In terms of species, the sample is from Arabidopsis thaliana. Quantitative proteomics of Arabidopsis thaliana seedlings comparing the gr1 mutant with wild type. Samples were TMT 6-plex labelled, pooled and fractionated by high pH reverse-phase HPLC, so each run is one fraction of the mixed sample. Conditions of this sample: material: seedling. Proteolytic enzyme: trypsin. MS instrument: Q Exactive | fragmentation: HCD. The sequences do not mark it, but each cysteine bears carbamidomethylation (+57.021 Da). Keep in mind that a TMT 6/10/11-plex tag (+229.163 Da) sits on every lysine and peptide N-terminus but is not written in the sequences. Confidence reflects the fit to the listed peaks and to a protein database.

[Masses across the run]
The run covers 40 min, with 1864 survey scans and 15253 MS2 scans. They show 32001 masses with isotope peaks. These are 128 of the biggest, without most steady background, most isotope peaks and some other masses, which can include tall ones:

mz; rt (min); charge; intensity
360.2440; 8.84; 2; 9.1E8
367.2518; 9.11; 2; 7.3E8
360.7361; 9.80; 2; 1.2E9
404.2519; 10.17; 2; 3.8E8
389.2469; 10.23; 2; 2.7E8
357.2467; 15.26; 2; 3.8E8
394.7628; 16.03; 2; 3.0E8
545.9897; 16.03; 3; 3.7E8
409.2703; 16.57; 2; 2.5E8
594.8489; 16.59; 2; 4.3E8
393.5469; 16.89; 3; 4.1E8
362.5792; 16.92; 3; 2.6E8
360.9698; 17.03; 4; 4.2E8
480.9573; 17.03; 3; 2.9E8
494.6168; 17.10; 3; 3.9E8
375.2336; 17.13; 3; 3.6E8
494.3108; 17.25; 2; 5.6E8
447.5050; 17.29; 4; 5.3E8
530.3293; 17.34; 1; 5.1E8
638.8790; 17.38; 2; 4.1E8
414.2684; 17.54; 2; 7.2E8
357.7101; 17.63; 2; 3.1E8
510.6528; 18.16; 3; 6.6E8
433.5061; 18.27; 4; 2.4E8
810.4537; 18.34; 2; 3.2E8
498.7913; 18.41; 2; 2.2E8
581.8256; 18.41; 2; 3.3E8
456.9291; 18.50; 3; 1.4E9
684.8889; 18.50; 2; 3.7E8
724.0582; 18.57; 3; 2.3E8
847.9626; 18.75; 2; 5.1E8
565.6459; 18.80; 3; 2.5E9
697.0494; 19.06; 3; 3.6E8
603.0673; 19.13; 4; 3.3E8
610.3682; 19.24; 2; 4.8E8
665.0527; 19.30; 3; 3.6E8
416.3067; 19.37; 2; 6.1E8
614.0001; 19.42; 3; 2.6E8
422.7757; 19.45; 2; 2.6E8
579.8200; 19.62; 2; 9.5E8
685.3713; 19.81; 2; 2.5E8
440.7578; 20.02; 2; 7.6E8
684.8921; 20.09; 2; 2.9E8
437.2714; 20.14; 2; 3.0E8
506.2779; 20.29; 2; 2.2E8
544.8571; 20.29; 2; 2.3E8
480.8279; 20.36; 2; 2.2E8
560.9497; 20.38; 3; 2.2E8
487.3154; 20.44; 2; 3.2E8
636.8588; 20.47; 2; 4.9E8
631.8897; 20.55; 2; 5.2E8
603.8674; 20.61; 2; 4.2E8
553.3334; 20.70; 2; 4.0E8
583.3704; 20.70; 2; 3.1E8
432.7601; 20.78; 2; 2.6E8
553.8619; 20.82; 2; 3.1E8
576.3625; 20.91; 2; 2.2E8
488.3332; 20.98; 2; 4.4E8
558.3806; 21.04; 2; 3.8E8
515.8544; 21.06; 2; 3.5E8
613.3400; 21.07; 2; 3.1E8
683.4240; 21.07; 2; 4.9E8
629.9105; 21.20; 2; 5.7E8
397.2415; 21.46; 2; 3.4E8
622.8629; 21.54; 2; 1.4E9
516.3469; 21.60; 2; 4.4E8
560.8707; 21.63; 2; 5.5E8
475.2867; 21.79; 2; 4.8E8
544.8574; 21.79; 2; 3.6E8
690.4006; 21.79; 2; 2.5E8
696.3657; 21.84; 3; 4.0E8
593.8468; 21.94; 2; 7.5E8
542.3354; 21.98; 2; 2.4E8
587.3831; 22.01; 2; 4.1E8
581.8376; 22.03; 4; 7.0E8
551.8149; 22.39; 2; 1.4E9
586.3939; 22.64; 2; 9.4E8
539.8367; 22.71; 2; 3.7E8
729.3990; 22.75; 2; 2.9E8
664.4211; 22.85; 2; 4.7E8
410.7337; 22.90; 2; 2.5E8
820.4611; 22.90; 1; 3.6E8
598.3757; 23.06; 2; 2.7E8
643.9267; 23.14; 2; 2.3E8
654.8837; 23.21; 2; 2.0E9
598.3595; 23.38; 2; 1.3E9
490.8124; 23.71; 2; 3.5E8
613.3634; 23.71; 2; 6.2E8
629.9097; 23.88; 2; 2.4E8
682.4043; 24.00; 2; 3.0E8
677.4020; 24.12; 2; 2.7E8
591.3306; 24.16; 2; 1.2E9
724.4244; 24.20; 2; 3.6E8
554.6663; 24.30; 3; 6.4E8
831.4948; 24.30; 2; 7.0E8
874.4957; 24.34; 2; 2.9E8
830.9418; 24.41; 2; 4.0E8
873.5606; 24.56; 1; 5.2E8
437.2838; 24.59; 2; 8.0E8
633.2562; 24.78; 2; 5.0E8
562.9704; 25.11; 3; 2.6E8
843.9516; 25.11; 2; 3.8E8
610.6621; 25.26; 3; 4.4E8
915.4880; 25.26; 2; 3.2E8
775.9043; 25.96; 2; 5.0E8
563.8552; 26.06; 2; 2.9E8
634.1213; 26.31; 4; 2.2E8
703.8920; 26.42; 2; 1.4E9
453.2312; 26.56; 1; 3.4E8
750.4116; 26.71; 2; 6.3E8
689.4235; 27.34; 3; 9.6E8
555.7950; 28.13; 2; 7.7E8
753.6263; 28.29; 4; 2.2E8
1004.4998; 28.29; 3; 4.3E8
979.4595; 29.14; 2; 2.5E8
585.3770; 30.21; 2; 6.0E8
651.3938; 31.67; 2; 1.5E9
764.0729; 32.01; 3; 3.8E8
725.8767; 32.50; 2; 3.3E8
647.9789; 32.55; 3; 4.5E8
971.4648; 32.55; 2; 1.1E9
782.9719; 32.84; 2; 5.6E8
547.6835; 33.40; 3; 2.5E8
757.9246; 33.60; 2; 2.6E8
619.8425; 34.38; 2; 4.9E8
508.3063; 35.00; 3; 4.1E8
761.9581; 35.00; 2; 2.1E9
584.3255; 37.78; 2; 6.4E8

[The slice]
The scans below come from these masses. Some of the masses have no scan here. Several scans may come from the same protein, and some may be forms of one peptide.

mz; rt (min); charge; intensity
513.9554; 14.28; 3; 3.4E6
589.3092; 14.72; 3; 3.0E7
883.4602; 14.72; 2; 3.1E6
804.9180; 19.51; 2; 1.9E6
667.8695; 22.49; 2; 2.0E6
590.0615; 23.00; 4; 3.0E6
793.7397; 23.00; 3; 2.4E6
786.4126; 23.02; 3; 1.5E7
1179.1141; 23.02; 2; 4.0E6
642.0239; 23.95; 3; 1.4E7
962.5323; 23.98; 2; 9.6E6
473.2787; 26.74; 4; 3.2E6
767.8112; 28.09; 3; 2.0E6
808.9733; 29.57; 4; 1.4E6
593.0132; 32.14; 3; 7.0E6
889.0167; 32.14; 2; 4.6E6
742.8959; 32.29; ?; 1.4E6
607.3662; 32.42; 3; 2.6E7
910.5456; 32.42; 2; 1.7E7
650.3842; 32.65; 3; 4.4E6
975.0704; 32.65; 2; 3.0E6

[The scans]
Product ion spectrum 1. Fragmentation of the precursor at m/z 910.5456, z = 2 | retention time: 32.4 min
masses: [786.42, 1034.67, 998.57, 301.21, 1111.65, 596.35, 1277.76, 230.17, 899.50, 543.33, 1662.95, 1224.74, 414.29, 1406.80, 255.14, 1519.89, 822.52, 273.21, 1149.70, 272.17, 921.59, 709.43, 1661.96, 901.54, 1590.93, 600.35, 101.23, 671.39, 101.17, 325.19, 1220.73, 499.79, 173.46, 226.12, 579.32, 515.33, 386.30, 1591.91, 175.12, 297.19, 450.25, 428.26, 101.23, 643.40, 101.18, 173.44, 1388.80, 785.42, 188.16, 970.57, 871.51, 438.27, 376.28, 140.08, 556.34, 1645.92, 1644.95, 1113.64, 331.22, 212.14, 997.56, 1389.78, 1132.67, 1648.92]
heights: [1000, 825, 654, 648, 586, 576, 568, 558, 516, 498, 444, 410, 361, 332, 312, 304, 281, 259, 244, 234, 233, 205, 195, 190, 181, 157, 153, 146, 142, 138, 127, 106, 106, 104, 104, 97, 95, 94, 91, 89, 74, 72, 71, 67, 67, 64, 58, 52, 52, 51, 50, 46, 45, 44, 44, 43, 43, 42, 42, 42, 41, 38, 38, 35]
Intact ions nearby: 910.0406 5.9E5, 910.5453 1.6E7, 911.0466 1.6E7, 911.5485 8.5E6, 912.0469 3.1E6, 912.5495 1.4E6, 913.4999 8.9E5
Interpreted peaks: {"786.42": "b6", "1034.67": "y10", "998.57": "b8", "301.21": "b1", "1111.65": "b9", "596.35": "y6", "1277.76": "y13", "230.17": "cleaved tag", "899.50": "b7", "543.33": "b3", "1224.74": "b10", "414.29": "b2", "1406.80": "y14", "255.14": "y2-NH3", "1519.89": "y15", "822.52": "y8", "273.21": "a1", "1149.70": "y11", "272.17": "y2", "921.59": "y9", "709.43": "y7", "901.54": "p-H2O 2+", "600.35": "b4", "671.39": "b5", "325.19": "PAGV internal", "1220.73": "y12", "226.12": "PAG internal", "579.32": "y6-NH3", "515.33": "a3", "386.30": "a2", "175.12": "y1", "428.26": "y4", "643.40": "a5", "1388.80": "y14-H2O", "970.57": "a8", "871.51": "a7", "1389.78": "y14-NH3", "1132.67": "y11-NH3"}
Assignment: ALEGADLVIIPAGVPR
Conf.: 0.99
Source protein: Malate dehydrogenase 1, mitochondrial (At1g53240, Q9ZP06) (or a close relative)

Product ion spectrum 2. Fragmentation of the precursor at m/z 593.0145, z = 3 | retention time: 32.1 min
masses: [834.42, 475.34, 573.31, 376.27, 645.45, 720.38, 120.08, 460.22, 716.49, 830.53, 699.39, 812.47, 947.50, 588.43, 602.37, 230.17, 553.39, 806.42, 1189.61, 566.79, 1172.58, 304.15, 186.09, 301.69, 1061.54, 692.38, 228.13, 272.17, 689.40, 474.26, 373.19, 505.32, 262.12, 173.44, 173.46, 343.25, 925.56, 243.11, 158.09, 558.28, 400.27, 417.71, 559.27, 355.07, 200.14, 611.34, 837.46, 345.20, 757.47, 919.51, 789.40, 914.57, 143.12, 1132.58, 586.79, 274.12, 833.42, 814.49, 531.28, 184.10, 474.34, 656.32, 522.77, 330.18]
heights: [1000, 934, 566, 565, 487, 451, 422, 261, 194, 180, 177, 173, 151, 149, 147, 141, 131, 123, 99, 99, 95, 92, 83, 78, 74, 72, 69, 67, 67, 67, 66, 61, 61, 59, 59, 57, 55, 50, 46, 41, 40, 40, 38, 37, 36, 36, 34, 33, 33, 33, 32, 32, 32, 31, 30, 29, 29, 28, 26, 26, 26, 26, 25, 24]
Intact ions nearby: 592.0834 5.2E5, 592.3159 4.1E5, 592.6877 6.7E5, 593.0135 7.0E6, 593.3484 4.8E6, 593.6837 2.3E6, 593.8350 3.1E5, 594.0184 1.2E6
Interpreted peaks: {"834.42": "b5", "475.34": "y2", "573.31": "b3", "376.27": "y1", "645.45": "y4", "720.38": "b4", "120.08": "imm(F)", "460.22": "b2", "716.49": "y5", "830.53": "y6", "947.50": "b6", "588.43": "y3", "230.17": "cleaved tag", "806.42": "a5", "1189.61": "b9", "1172.58": "b9-NH3", "186.09": "NA internal", "1061.54": "b7", "692.38": "a4", "228.13": "NI internal", "262.12": "FN internal", "243.11": "NAG internal", "158.09": "NA-CO internal", "200.14": "NI-CO internal", "345.20": "b1", "919.51": "a6", "1132.58": "b8"}
Assignment: DDLFNINAGIVK
Conf.: 0.99
Source protein: Malate dehydrogenase 1, mitochondrial (At1g53240, Q9ZP06) (or a close relative)

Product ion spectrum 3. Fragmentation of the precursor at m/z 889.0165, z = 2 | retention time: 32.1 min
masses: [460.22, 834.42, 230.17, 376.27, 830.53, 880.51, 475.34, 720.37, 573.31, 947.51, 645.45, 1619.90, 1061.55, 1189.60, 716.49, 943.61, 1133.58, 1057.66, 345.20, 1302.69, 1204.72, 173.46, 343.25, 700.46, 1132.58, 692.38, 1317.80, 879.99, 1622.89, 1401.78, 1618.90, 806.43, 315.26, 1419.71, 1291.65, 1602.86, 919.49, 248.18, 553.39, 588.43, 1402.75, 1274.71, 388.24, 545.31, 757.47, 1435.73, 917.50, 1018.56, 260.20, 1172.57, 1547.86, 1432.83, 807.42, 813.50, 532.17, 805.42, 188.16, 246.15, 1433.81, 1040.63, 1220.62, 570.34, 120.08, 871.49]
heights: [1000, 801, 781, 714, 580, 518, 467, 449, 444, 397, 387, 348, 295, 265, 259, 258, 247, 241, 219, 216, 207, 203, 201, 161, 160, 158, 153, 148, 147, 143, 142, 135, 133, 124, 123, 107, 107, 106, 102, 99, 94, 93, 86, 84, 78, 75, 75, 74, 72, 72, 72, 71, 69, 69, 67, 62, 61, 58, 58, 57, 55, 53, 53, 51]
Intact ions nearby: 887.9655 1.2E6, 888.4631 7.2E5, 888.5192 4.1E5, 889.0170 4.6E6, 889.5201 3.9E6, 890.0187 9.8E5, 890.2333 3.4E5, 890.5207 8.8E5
Same neutral mass as scan 2, at another charge and at about the same time. The peaks in common include scan 2's b8, b9, y1, y2, y3, y4, y5 and y6.
Interpreted peaks: {"460.22": "b2", "834.42": "b5", "230.17": "cleaved tag", "376.27": "y1", "830.53": "y6", "880.51": "p-NH3 2+", "475.34": "y2", "720.37": "b4", "573.31": "b3", "947.51": "b6", "645.45": "y4", "1061.55": "b7", "1189.60": "b9", "716.49": "y5", "943.61": "y7", "1057.66": "y8", "345.20": "b1", "1302.69": "b10", "1204.72": "y9", "1132.58": "b8", "692.38": "a4", "1317.80": "y10", "588.43": "y3", "545.31": "a3", "1172.57": "b9-NH3", "1432.83": "y11", "813.50": "y6-NH3", "1040.63": "y8-NH3", "120.08": "imm(F)"}
Assignment: DDLFNINAGIVK
Conf.: 0.99
Source protein: Malate dehydrogenase 1, mitochondrial (At1g53240, Q9ZP06) (or a close relative)

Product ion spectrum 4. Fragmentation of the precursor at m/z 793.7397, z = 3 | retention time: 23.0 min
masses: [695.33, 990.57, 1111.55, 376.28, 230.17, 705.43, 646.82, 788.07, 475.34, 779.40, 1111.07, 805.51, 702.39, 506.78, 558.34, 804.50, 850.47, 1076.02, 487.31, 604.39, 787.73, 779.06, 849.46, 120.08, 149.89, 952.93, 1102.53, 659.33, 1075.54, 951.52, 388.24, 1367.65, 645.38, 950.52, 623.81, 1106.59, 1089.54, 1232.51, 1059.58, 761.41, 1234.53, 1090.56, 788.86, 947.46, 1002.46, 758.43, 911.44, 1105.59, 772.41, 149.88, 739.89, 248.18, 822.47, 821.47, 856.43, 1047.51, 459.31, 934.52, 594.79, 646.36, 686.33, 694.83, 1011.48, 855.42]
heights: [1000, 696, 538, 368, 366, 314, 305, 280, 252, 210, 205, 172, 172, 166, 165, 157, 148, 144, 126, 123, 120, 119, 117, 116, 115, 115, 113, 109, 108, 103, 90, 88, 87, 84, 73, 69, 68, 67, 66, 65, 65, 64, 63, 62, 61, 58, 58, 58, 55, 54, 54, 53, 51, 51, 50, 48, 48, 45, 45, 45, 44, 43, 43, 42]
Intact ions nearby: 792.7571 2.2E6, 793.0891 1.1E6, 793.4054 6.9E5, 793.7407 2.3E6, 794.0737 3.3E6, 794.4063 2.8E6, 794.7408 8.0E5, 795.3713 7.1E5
Interpreted peaks: {"990.57": "y7", "376.28": "y1", "230.17": "cleaved tag", "705.43": "y4", "788.07": "p-NH3 3+", "475.34": "y2", "558.34": "b4", "804.50": "y5", "487.31": "b3", "604.39": "y3", "787.73": "p-H2O 3+", "120.08": "imm(F)", "388.24": "b2", "950.52": "b8", "911.44": "y15 2+", "459.31": "a3"}
Assignment: GTVATGFSTNSDGEVTEVK and a sodium ion in place of a proton (+21.982 Da), position not fixed by the fragments
Conf.: 0.90
Source protein: Monodehydroascorbate reductase 3 (MDAR3, Q9SR59)

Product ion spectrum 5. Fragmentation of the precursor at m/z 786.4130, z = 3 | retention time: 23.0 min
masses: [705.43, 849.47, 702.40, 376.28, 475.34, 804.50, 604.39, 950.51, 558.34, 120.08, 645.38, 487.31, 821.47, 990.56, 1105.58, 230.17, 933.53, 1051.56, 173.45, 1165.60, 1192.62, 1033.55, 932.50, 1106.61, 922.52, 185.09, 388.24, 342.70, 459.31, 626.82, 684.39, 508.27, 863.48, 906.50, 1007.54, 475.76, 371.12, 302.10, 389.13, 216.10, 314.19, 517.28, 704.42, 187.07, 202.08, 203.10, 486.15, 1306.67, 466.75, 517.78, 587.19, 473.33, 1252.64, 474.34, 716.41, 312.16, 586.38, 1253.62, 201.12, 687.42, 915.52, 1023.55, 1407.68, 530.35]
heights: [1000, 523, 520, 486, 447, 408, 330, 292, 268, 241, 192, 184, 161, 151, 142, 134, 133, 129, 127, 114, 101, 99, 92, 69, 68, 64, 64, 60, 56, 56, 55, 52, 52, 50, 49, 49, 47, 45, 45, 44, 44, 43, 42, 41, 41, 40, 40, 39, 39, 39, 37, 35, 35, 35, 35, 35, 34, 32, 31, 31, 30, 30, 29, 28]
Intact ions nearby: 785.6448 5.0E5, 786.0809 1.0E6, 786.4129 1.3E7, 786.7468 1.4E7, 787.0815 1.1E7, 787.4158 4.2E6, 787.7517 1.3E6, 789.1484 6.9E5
Interpreted peaks: {"705.43": "y4", "849.47": "b7", "702.40": "b6", "376.28": "y1", "475.34": "y2", "804.50": "y5", "604.39": "y3", "950.51": "b8", "558.34": "b4", "120.08": "imm(F)", "645.38": "b5", "487.31": "b3", "821.47": "a7", "990.56": "y7", "230.17": "cleaved tag", "1051.56": "b9", "1165.60": "b10", "1033.55": "b9-H2O", "932.50": "b8-H2O", "922.52": "a8", "185.09": "TT-H2O internal", "388.24": "b2", "459.31": "a3", "684.39": "b6-H2O", "216.10": "TN internal", "187.07": "GE internal", "202.08": "NS internal", "203.10": "TT internal", "1252.64": "b11", "586.38": "y3-H2O", "201.12": "TV internal", "687.42": "y4-H2O", "530.35": "a4"}
Assignment: GTVASGFTTNSNGEVTEVK picked at isotope +1
Conf.: 0.70
Other contenders: GTVATGFSTNSDGEVTEVK, 0.20
The fragments do not clearly separate these candidates.

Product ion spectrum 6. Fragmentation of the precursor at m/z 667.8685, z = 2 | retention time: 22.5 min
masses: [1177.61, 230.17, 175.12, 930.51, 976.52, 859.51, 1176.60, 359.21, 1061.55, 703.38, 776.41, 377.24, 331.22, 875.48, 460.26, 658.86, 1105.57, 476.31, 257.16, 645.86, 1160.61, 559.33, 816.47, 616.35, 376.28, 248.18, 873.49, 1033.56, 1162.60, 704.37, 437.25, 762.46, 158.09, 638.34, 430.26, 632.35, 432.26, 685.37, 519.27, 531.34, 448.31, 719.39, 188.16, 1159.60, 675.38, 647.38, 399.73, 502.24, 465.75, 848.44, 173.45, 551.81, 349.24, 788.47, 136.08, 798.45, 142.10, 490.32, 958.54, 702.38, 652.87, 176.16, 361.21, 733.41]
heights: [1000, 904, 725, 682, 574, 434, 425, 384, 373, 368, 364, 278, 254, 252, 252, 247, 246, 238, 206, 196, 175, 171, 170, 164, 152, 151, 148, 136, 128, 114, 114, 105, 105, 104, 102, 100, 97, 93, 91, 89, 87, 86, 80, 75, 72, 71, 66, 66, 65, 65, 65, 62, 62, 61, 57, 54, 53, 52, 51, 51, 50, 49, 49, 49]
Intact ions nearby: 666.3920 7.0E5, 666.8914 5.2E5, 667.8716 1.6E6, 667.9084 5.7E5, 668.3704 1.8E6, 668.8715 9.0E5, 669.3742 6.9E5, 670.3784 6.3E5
Interpreted peaks: {"230.17": "cleaved tag", "175.12": "y1", "930.51": "b8", "976.52": "y10", "359.21": "b1", "1061.55": "b9", "703.38": "b5", "776.41": "y8", "331.22": "a1", "875.48": "y9", "460.26": "b2", "658.86": "p-H2O 2+", "257.16": "y2-NH3", "1160.61": "b10", "559.33": "b3", "816.47": "b6", "616.35": "b4", "873.49": "b7", "1033.56": "a9", "158.09": "y1-NH3", "632.35": "y6", "432.26": "a2", "685.37": "b5-H2O", "519.27": "y5", "531.34": "a3", "719.39": "y7", "675.38": "a5", "502.24": "y5-NH3", "788.47": "a6", "798.45": "b6-H2O"}
Assignment: ETVGSLGGMVR
Conf.: 0.99
Source protein: Serine/threonine-protein phosphatase BSL1 (BSL1, Q8L7U5)

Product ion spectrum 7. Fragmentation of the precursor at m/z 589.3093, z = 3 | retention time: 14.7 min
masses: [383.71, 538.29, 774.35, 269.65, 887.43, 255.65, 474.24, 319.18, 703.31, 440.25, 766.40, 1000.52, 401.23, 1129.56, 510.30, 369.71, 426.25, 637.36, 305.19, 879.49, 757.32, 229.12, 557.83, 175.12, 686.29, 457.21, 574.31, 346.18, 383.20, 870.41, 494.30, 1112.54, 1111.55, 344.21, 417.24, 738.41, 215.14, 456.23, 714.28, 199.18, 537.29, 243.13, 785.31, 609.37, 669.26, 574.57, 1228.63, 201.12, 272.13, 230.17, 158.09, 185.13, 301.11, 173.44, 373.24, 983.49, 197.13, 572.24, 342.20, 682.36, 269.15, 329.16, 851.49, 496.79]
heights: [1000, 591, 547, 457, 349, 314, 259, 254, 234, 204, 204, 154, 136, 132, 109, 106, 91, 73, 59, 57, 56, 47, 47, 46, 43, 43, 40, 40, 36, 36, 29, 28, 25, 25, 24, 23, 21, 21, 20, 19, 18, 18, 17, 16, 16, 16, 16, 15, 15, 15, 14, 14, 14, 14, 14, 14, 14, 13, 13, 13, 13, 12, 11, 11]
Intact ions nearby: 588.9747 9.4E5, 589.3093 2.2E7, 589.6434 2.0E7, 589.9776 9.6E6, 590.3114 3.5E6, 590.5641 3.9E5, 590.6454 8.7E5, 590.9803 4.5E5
Interpreted peaks: {"383.71": "b5 2+", "538.29": "b3", "774.35": "y7", "269.65": "b3 2+", "887.43": "y8", "474.24": "y4", "319.18": "b4 2+", "703.31": "y6", "440.25": "b6 2+", "766.40": "b5", "1000.52": "y9", "401.23": "b2", "1129.56": "y10", "510.30": "a3", "637.36": "b4", "879.49": "b6", "757.32": "y7-NH3", "229.12": "VE internal", "175.12": "y1", "686.29": "y6-NH3", "457.21": "y4-NH3", "346.18": "y3", "870.41": "y8-NH3", "1112.54": "y10-NH3", "1111.55": "y10-H2O", "344.21": "b1", "738.41": "a5", "215.14": "EI-CO internal", "456.23": "y4-H2O", "243.13": "EI internal", "609.37": "a4", "1228.63": "y11", "201.12": "VE-CO internal", "272.13": "y2-NH3", "230.17": "cleaved tag", "158.09": "y1-NH3", "185.13": "IA internal", "301.11": "AND internal", "373.24": "a2", "983.49": "y9-NH3", "572.24": "y5-NH3", "342.20": "VEI internal", "329.16": "y3-NH3", "851.49": "a6", "496.79": "b7 2+"}
Assignment: NGHVEIIANDQGNR
Conf.: 0.99
Source protein: Heat shock 70 kDa protein BIP2 (BIP2, Q39043) (or a close relative)

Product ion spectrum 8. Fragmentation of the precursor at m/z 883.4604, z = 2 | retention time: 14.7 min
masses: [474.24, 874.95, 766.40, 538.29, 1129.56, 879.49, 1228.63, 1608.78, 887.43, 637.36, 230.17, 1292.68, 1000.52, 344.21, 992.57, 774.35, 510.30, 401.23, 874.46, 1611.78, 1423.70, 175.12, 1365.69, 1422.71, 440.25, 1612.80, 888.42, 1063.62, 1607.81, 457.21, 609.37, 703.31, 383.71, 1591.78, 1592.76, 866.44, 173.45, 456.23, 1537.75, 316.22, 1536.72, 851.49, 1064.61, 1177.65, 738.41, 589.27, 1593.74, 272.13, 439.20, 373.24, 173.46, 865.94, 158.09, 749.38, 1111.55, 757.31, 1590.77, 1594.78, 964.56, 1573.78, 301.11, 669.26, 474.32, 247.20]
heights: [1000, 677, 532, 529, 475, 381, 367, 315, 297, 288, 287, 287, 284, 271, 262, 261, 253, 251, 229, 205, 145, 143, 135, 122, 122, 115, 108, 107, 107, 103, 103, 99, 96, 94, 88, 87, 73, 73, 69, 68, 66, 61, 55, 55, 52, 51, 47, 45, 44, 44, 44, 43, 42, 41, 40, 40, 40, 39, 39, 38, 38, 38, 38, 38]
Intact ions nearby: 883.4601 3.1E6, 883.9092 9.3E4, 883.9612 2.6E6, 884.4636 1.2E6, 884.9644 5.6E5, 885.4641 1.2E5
Same neutral mass as scan 7, in a different charge state and at about the same time. Shared peaks include that scan's y1, y4, y6, y7, y8, y9, y10 and y11.
Interpreted peaks: {"474.24": "y4", "874.95": "p-NH3 2+", "766.40": "b5", "538.29": "b3", "1129.56": "y10", "879.49": "b6", "1228.63": "y11", "887.43": "y8", "637.36": "b4", "230.17": "cleaved tag", "1292.68": "b10", "1000.52": "y9", "344.21": "b1", "992.57": "b7", "774.35": "y7", "510.30": "a3", "401.23": "b2", "874.46": "p-H2O 2+", "175.12": "y1", "1365.69": "y12", "1422.71": "y13", "457.21": "y4-NH3", "609.37": "a4", "703.31": "y6", "456.23": "y4-H2O", "316.22": "a1", "851.49": "a6", "1177.65": "b9", "738.41": "a5", "589.27": "y5", "272.13": "y2-NH3", "373.24": "a2", "158.09": "y1-NH3", "749.38": "b5-NH3", "1111.55": "y10-H2O", "1573.78": "b13-H2O", "301.11": "AND internal"}
Assignment: NGHVEIIANDQGNR
Conf.: 0.99
Source protein: Heat shock 70 kDa protein BIP2 (BIP2, Q39043) (or a close relative)

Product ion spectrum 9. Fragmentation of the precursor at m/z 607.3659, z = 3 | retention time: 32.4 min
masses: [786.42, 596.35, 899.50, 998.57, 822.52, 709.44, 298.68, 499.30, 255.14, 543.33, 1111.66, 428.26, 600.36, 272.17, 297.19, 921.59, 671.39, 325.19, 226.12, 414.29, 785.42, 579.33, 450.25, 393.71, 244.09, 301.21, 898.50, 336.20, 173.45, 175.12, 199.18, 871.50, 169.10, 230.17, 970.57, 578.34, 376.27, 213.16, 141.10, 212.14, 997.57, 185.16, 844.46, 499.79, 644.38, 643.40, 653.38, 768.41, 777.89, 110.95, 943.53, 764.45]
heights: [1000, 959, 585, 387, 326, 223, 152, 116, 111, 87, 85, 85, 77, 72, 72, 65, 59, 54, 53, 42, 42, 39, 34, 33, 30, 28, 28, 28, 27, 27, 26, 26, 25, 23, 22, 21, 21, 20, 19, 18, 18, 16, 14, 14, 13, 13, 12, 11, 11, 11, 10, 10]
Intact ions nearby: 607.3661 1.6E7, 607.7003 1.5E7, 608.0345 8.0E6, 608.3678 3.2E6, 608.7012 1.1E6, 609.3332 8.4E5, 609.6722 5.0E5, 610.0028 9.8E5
The same neutral mass as scan 1, at another charge and at about the same time. The peaks in common include that scan's b9, y1, y2, y4, y6, y7, y8 and y9.
Interpreted peaks: {"786.42": "b6", "596.35": "y6", "899.50": "b7", "998.57": "b8", "822.52": "y8", "709.44": "y7", "298.68": "y6 2+", "499.30": "y5", "255.14": "y2-NH3", "543.33": "b3", "1111.66": "b9", "428.26": "y4", "600.36": "b4", "272.17": "y2", "921.59": "y9", "671.39": "b5", "325.19": "PAGV internal", "226.12": "PAG internal", "414.29": "b2", "579.33": "y6-NH3", "244.09": "GAD internal", "301.21": "b1", "175.12": "y1", "871.50": "a7", "169.10": "PA internal", "230.17": "cleaved tag", "970.57": "a8", "213.16": "LV internal", "141.10": "PA-CO internal", "185.16": "LV-CO internal", "643.40": "a5", "653.38": "b5-H2O", "768.41": "b6-H2O"}
Assignment: ALEGADLVIIPAGVPR
Conf.: 0.99
Source protein: Malate dehydrogenase 1, mitochondrial (At1g53240, Q9ZP06) (or a close relative)

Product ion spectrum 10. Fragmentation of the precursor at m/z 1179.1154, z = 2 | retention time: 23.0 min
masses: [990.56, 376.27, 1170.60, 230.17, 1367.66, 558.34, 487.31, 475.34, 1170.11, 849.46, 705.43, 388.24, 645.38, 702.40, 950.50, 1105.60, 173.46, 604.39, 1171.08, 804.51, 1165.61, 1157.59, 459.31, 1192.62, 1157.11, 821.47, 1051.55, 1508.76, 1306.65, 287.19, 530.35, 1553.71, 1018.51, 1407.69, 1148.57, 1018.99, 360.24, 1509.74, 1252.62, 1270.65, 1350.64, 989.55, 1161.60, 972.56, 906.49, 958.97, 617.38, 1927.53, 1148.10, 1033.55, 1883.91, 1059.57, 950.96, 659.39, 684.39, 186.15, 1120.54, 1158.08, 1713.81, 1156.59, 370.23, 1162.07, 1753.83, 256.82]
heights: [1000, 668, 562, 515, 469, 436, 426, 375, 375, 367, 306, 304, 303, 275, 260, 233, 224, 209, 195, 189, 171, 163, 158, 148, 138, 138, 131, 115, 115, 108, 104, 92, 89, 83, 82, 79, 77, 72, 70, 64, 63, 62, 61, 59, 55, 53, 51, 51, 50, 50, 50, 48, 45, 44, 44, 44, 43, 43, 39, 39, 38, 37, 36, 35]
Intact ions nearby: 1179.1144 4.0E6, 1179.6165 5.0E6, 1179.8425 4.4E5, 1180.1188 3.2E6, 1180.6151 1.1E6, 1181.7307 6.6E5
Against scan 4, the neutral mass is about 21.98 Da lighter. Recurring here: that scan's b4, b8, y1, y2, y3, y4, y5 and y7.
Interpreted peaks: {"990.56": "y7", "376.27": "y1", "1170.60": "p-NH3 2+", "230.17": "cleaved tag", "1367.66": "b12", "558.34": "b4", "487.31": "b3", "475.34": "y2", "1170.11": "p-H2O 2+", "705.43": "y4", "388.24": "b2", "950.50": "b8", "1105.60": "y8", "604.39": "y3", "804.51": "y5", "1165.61": "b10", "459.31": "a3", "1192.62": "y9", "1051.55": "b9", "1306.65": "y10", "287.19": "b1", "530.35": "a4", "1553.71": "b14", "1407.69": "y11", "1148.57": "b10-NH3", "360.24": "a2", "1252.62": "b11", "1350.64": "b12-NH3", "972.56": "y7-H2O", "1033.55": "b9-H2O", "659.39": "b5", "370.23": "b2-H2O", "1753.83": "b16"}
Assignment: GTVATGFSTNSDGEVTEVK
Conf.: 0.99
Source protein: Monodehydroascorbate reductase 3 (MDAR3, Q9SR59)

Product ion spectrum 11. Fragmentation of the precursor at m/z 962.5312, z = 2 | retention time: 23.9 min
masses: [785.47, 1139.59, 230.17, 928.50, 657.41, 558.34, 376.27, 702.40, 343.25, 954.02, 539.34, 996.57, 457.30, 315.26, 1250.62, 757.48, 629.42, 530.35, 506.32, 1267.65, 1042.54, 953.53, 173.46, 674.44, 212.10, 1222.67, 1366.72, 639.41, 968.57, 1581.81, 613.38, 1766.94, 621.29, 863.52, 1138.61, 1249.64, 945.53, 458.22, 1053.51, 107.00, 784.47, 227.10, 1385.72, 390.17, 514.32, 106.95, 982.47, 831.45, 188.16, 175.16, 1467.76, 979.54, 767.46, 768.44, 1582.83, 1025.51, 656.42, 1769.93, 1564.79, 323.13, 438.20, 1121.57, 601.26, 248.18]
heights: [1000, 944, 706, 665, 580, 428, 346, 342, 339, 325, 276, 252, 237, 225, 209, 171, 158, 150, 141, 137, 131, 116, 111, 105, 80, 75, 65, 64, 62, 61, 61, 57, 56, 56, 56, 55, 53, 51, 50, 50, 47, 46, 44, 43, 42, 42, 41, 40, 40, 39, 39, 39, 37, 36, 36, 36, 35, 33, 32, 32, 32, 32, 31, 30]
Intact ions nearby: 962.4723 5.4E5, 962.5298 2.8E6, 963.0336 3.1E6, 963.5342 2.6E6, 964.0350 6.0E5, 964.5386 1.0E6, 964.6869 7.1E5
Interpreted peaks: {"785.47": "b5", "1139.59": "y7", "230.17": "cleaved tag", "928.50": "y5", "657.41": "b4", "558.34": "b3", "376.27": "y1", "702.40": "y3", "343.25": "b1", "954.02": "p-NH3 2+", "539.34": "y2", "996.57": "b7", "457.30": "b2", "315.26": "a1", "1250.62": "y8-NH3", "757.48": "a5", "629.42": "a4", "530.35": "a3", "1267.65": "y8", "1042.54": "y6", "953.53": "p-H2O 2+", "212.10": "PN internal", "1222.67": "b9", "1366.72": "y9", "639.41": "b4-H2O", "968.57": "a7", "1581.81": "y11", "1249.64": "y8-H2O", "227.10": "PE internal", "1385.72": "b10", "390.17": "PEY internal", "831.45": "y4", "1467.76": "y10", "979.54": "b7-NH3", "767.46": "b5-H2O", "768.44": "b5-NH3", "1025.51": "y6-NH3", "1564.79": "y11-NH3", "438.20": "PNPE internal", "1121.57": "y7-H2O", "601.26": "PNPEY internal"}
Assignment: INTVQPNPEYYK
Conf.: 0.99
Source protein: N-acyl-aliphatic-L-amino acid amidohydrolase (F20D10.340, Q9SZM2)

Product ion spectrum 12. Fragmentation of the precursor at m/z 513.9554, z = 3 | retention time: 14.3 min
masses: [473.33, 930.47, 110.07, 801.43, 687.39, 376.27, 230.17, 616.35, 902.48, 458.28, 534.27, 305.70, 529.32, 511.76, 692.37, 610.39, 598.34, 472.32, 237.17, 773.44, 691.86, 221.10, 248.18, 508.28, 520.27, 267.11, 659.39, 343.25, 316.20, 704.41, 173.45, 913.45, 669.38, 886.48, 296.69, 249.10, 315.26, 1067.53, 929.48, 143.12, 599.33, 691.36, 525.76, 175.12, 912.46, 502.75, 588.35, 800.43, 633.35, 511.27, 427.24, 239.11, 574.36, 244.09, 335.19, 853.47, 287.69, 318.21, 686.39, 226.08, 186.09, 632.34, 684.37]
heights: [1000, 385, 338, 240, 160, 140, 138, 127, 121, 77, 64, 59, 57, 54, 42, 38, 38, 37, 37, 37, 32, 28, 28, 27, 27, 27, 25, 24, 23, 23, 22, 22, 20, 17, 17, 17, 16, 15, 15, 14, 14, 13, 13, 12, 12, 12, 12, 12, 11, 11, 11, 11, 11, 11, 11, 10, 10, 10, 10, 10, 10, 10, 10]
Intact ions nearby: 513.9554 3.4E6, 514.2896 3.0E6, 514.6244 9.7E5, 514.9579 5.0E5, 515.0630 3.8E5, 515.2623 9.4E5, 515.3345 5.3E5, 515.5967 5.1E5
Interpreted peaks: {"473.33": "y2", "930.47": "b7", "110.07": "imm(H)", "801.43": "b6", "687.39": "b5", "376.27": "y1", "230.17": "cleaved tag", "616.35": "b4", "902.48": "a7", "458.28": "b2", "534.27": "b8 2+", "305.70": "y3 2+", "529.32": "b3", "610.39": "y3", "598.34": "b4-H2O", "237.17": "y2 2+", "773.44": "a6", "508.28": "p-NH3 3+", "267.11": "EH internal", "659.39": "a5", "343.25": "b1", "913.45": "b7-NH3", "669.38": "b5-H2O", "249.10": "EH-H2O internal", "315.26": "a1", "1067.53": "b8", "525.76": "b8-NH3 2+", "912.46": "b7-H2O", "588.35": "a4", "427.24": "y5 2+", "239.11": "EH-CO internal", "244.09": "NE internal", "853.47": "y5", "226.08": "NE-H2O internal", "186.09": "AN internal"}
Assignment: IDASANEHPK
Conf.: 0.99
Source protein: Protein disulfide isomerase-like 1-6 (PDIL1-6, Q66GQ3)

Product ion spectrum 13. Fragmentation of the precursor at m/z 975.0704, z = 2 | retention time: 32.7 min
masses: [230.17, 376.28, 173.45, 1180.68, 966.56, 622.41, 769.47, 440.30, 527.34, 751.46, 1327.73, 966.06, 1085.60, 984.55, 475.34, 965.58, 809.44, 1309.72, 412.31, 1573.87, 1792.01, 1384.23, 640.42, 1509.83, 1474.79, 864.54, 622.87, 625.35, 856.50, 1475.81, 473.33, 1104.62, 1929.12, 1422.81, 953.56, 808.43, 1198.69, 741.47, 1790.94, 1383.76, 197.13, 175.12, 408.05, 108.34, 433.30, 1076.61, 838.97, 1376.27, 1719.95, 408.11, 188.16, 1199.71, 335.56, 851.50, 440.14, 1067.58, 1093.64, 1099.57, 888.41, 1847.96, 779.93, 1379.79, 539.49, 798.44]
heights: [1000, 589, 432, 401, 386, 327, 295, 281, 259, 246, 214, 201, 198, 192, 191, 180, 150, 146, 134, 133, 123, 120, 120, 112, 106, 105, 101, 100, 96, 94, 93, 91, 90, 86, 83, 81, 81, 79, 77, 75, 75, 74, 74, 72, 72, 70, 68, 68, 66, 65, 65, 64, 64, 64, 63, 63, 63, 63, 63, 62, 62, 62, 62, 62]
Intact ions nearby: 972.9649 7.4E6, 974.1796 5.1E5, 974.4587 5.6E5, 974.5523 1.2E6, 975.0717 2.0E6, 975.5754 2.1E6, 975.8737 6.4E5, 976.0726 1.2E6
Interpreted peaks: {"230.17": "cleaved tag", "376.28": "y1", "1180.68": "y8", "966.56": "p-NH3 2+", "622.41": "y3", "769.47": "b5", "440.30": "b2", "527.34": "b3", "751.46": "y4", "1327.73": "b10", "966.06": "p-H2O 2+", "1085.60": "b8", "984.55": "b7", "475.34": "y2", "965.58": "y6", "1309.72": "y9", "412.31": "a2", "1573.87": "b12", "640.42": "b4", "1509.83": "y11", "1474.79": "b11", "864.54": "y5", "856.50": "b6", "1422.81": "y10", "1198.69": "b9", "741.47": "a5", "1076.61": "y7-NH3", "1067.58": "b8-H2O", "1093.64": "y7"}
Assignment: PLSLESQTIEFVK
Conf.: 0.99
Source protein: N-acyl-aliphatic-L-amino acid amidohydrolase (F20D10.340, Q9SZM2)

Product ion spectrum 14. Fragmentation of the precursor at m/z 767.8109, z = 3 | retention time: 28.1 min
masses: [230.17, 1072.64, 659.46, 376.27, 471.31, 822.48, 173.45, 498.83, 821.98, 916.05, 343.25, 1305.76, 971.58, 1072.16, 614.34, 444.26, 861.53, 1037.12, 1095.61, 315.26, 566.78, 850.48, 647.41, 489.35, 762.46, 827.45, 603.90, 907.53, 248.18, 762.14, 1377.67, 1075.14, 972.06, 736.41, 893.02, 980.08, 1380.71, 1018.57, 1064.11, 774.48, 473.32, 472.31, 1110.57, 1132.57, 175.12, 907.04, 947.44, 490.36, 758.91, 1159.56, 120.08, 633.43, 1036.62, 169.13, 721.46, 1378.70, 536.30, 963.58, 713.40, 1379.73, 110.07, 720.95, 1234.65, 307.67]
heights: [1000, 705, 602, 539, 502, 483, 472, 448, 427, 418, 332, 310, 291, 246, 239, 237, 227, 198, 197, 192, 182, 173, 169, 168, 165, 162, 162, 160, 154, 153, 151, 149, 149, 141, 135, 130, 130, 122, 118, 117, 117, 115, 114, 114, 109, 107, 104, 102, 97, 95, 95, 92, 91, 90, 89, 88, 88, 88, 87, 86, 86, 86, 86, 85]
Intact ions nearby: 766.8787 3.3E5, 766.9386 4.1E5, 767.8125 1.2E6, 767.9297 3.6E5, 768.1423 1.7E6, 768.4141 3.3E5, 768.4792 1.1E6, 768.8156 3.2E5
Interpreted peaks: {"230.17": "cleaved tag", "659.46": "y4", "376.27": "y1", "471.31": "b2", "822.48": "b11 2+ iso1", "498.83": "b5 2+", "821.98": "b11 2+", "916.05": "y13 2+", "343.25": "b1", "1305.76": "y10", "971.58": "y14-NH3 2+", "861.53": "y6", "1095.61": "y8", "315.26": "a1", "850.48": "b12 2+", "647.41": "b8 2+", "489.35": "y2", "603.90": "b7 2+", "907.53": "y13-NH3 2+", "762.14": "p-NH3 3+", "980.08": "y14 2+", "774.48": "y5", "907.04": "b13 2+", "120.08": "imm(F)", "721.46": "b9 2+ iso1", "963.58": "b14 2+", "720.95": "b9 2+"}
Assignment: IQPAKPISFSN[Deamidated]GIIK
Conf.: 0.99
Source protein: Zinc-finger homeodomain protein 10 (ZHD10, Q9FIW9) (or a close relative)

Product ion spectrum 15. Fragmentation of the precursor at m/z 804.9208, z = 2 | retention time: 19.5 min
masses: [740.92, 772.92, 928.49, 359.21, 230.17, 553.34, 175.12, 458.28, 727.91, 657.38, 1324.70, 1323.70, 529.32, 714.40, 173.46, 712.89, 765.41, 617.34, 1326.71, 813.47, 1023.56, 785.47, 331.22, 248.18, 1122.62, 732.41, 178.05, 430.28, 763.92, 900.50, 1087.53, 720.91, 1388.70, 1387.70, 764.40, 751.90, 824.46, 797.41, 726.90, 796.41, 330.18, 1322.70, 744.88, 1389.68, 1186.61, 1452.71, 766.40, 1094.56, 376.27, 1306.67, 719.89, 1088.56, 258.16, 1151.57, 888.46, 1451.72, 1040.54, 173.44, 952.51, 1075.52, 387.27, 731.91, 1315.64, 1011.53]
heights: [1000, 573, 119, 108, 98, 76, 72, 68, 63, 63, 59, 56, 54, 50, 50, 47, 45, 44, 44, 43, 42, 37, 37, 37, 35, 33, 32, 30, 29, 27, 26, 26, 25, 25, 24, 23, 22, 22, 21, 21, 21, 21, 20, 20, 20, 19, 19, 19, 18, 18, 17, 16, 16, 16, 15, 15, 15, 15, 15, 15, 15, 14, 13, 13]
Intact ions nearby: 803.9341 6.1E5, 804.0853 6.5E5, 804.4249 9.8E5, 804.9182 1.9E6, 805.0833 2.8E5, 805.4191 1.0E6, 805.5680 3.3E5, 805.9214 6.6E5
Interpreted peaks: {"772.92": "p-CH4SO 2+", "928.49": "b7", "359.21": "b1", "230.17": "cleaved tag", "175.12": "y1", "458.28": "b2", "657.38": "b4", "529.32": "b3", "714.40": "b5", "617.34": "y5-CH4SO", "813.47": "b6", "785.47": "a6", "331.22": "a1", "430.28": "a2", "900.50": "a7", "888.46": "y8-CH4SO", "1075.52": "b8", "1011.53": "b8-CH4SO"}
Assignment: EVAQGVDM[Oxidation]M[Oxidation]IVR
Conf.: 0.99
Source protein: 3-isopropylmalate dehydrogenase 3, chloroplastic (IMDH3, Q9SA14)

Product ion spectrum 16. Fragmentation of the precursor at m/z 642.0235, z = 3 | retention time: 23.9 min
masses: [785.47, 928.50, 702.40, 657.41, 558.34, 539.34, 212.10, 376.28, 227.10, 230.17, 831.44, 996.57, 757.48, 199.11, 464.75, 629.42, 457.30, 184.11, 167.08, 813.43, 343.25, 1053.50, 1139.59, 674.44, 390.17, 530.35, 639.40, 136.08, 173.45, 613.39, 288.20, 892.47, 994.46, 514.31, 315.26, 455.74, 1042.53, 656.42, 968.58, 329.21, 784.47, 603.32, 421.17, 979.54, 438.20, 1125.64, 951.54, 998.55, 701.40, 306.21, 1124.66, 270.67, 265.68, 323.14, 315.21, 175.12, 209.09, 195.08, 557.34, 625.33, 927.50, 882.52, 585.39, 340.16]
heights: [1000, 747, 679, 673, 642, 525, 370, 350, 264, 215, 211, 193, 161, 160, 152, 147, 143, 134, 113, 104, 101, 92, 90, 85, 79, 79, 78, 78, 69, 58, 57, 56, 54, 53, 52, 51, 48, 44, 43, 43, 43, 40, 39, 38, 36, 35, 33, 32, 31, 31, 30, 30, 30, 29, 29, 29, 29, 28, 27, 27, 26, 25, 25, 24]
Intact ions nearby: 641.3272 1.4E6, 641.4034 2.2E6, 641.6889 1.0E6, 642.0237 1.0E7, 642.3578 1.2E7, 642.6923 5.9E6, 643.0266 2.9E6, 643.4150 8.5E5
Same neutral mass as scan 11, at another charge and at about the same time. Shared peaks include scan 11's b7, y1, y2, y3, y4, y5, y6 and y7.
Interpreted peaks: {"785.47": "b5", "928.50": "y5", "702.40": "y3", "657.41": "b4", "558.34": "b3", "539.34": "y2", "212.10": "PN internal", "376.28": "y1", "227.10": "PE internal", "230.17": "cleaved tag", "831.44": "y4", "996.57": "b7", "757.48": "a5", "199.11": "PE-CO internal", "464.75": "y5 2+", "629.42": "a4", "457.30": "b2", "184.11": "PN-CO internal", "813.43": "y4-H2O", "343.25": "b1", "1139.59": "y7", "390.17": "PEY internal", "530.35": "a3", "639.40": "b4-H2O", "136.08": "imm(Y)", "315.26": "a1", "455.74": "y5-H2O 2+", "1042.53": "y6", "968.58": "a7", "979.54": "b7-NH3", "438.20": "PNPE internal", "209.09": "PE-H2O internal", "625.33": "y8-H2O 2+", "882.52": "b6", "340.16": "QPN internal"}
Assignment: INTVQPNPEYYK
Conf.: 0.99
Source protein: N-acyl-aliphatic-L-amino acid amidohydrolase (F20D10.340, Q9SZM2)

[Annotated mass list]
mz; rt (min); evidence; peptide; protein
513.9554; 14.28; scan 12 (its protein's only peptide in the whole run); IDASANEHPK; PDIL1-6 (rests on one peptide)
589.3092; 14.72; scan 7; NGHVEIIANDQGNR; BIP2 (or a close relative)
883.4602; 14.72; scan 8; NGHVEIIANDQGNR; BIP2 (or a close relative)
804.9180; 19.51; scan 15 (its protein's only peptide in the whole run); EVAQGVDM[Oxidation]M[Oxidation]IVR; IMDH3 (rests on one peptide)
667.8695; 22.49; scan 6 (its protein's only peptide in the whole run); ETVGSLGGMVR; BSL1 (rests on one peptide)
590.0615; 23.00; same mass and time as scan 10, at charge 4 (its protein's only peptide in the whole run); GTVATGFSTNSDGEVTEVK; MDAR3 (rests on one peptide)
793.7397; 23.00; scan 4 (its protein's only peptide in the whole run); GTVATGFSTNSDGEVTEVK plus a sodium ion in place of a proton (+21.982 Da), site not determined; MDAR3 (rests on one peptide)
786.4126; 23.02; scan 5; GTVASGFTTNSNGEVTEVK picked at isotope +1 (uncertain); -
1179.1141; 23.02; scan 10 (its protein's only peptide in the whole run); GTVATGFSTNSDGEVTEVK; MDAR3 (rests on one peptide)
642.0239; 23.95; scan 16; INTVQPNPEYYK; F20D10.340
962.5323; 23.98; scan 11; INTVQPNPEYYK; F20D10.340
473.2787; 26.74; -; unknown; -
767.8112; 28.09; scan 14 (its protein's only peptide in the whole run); IQPAKPISFSN[Deamidated]GIIK; ZHD10 (or a close relative) (rests on one peptide)
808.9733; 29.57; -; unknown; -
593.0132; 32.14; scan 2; DDLFNINAGIVK; At1g53240 (or a close relative)
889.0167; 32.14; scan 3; DDLFNINAGIVK; At1g53240 (or a close relative)
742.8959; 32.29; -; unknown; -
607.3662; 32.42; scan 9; ALEGADLVIIPAGVPR; At1g53240 (or a close relative)
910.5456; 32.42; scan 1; ALEGADLVIIPAGVPR; At1g53240 (or a close relative)
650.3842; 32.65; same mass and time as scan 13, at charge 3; PLSLESQTIEFVK; F20D10.340
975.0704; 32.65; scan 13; PLSLESQTIEFVK; F20D10.340

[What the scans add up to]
- Scans 1, 2, 3 and 9: 2 peptides of Malate dehydrogenase 1, mitochondrial (At1g53240, Q9ZP06). These scans cover residues 94-109 and 116-127 of its 341 residues. Each could also come from a close relative.
- Scans 11, 13 and 16: 2 peptides of N-acyl-aliphatic-L-amino acid amidohydrolase (F20D10.340, Q9SZM2). These scans cover residues 34-45 and 56-68 of its 753 residues.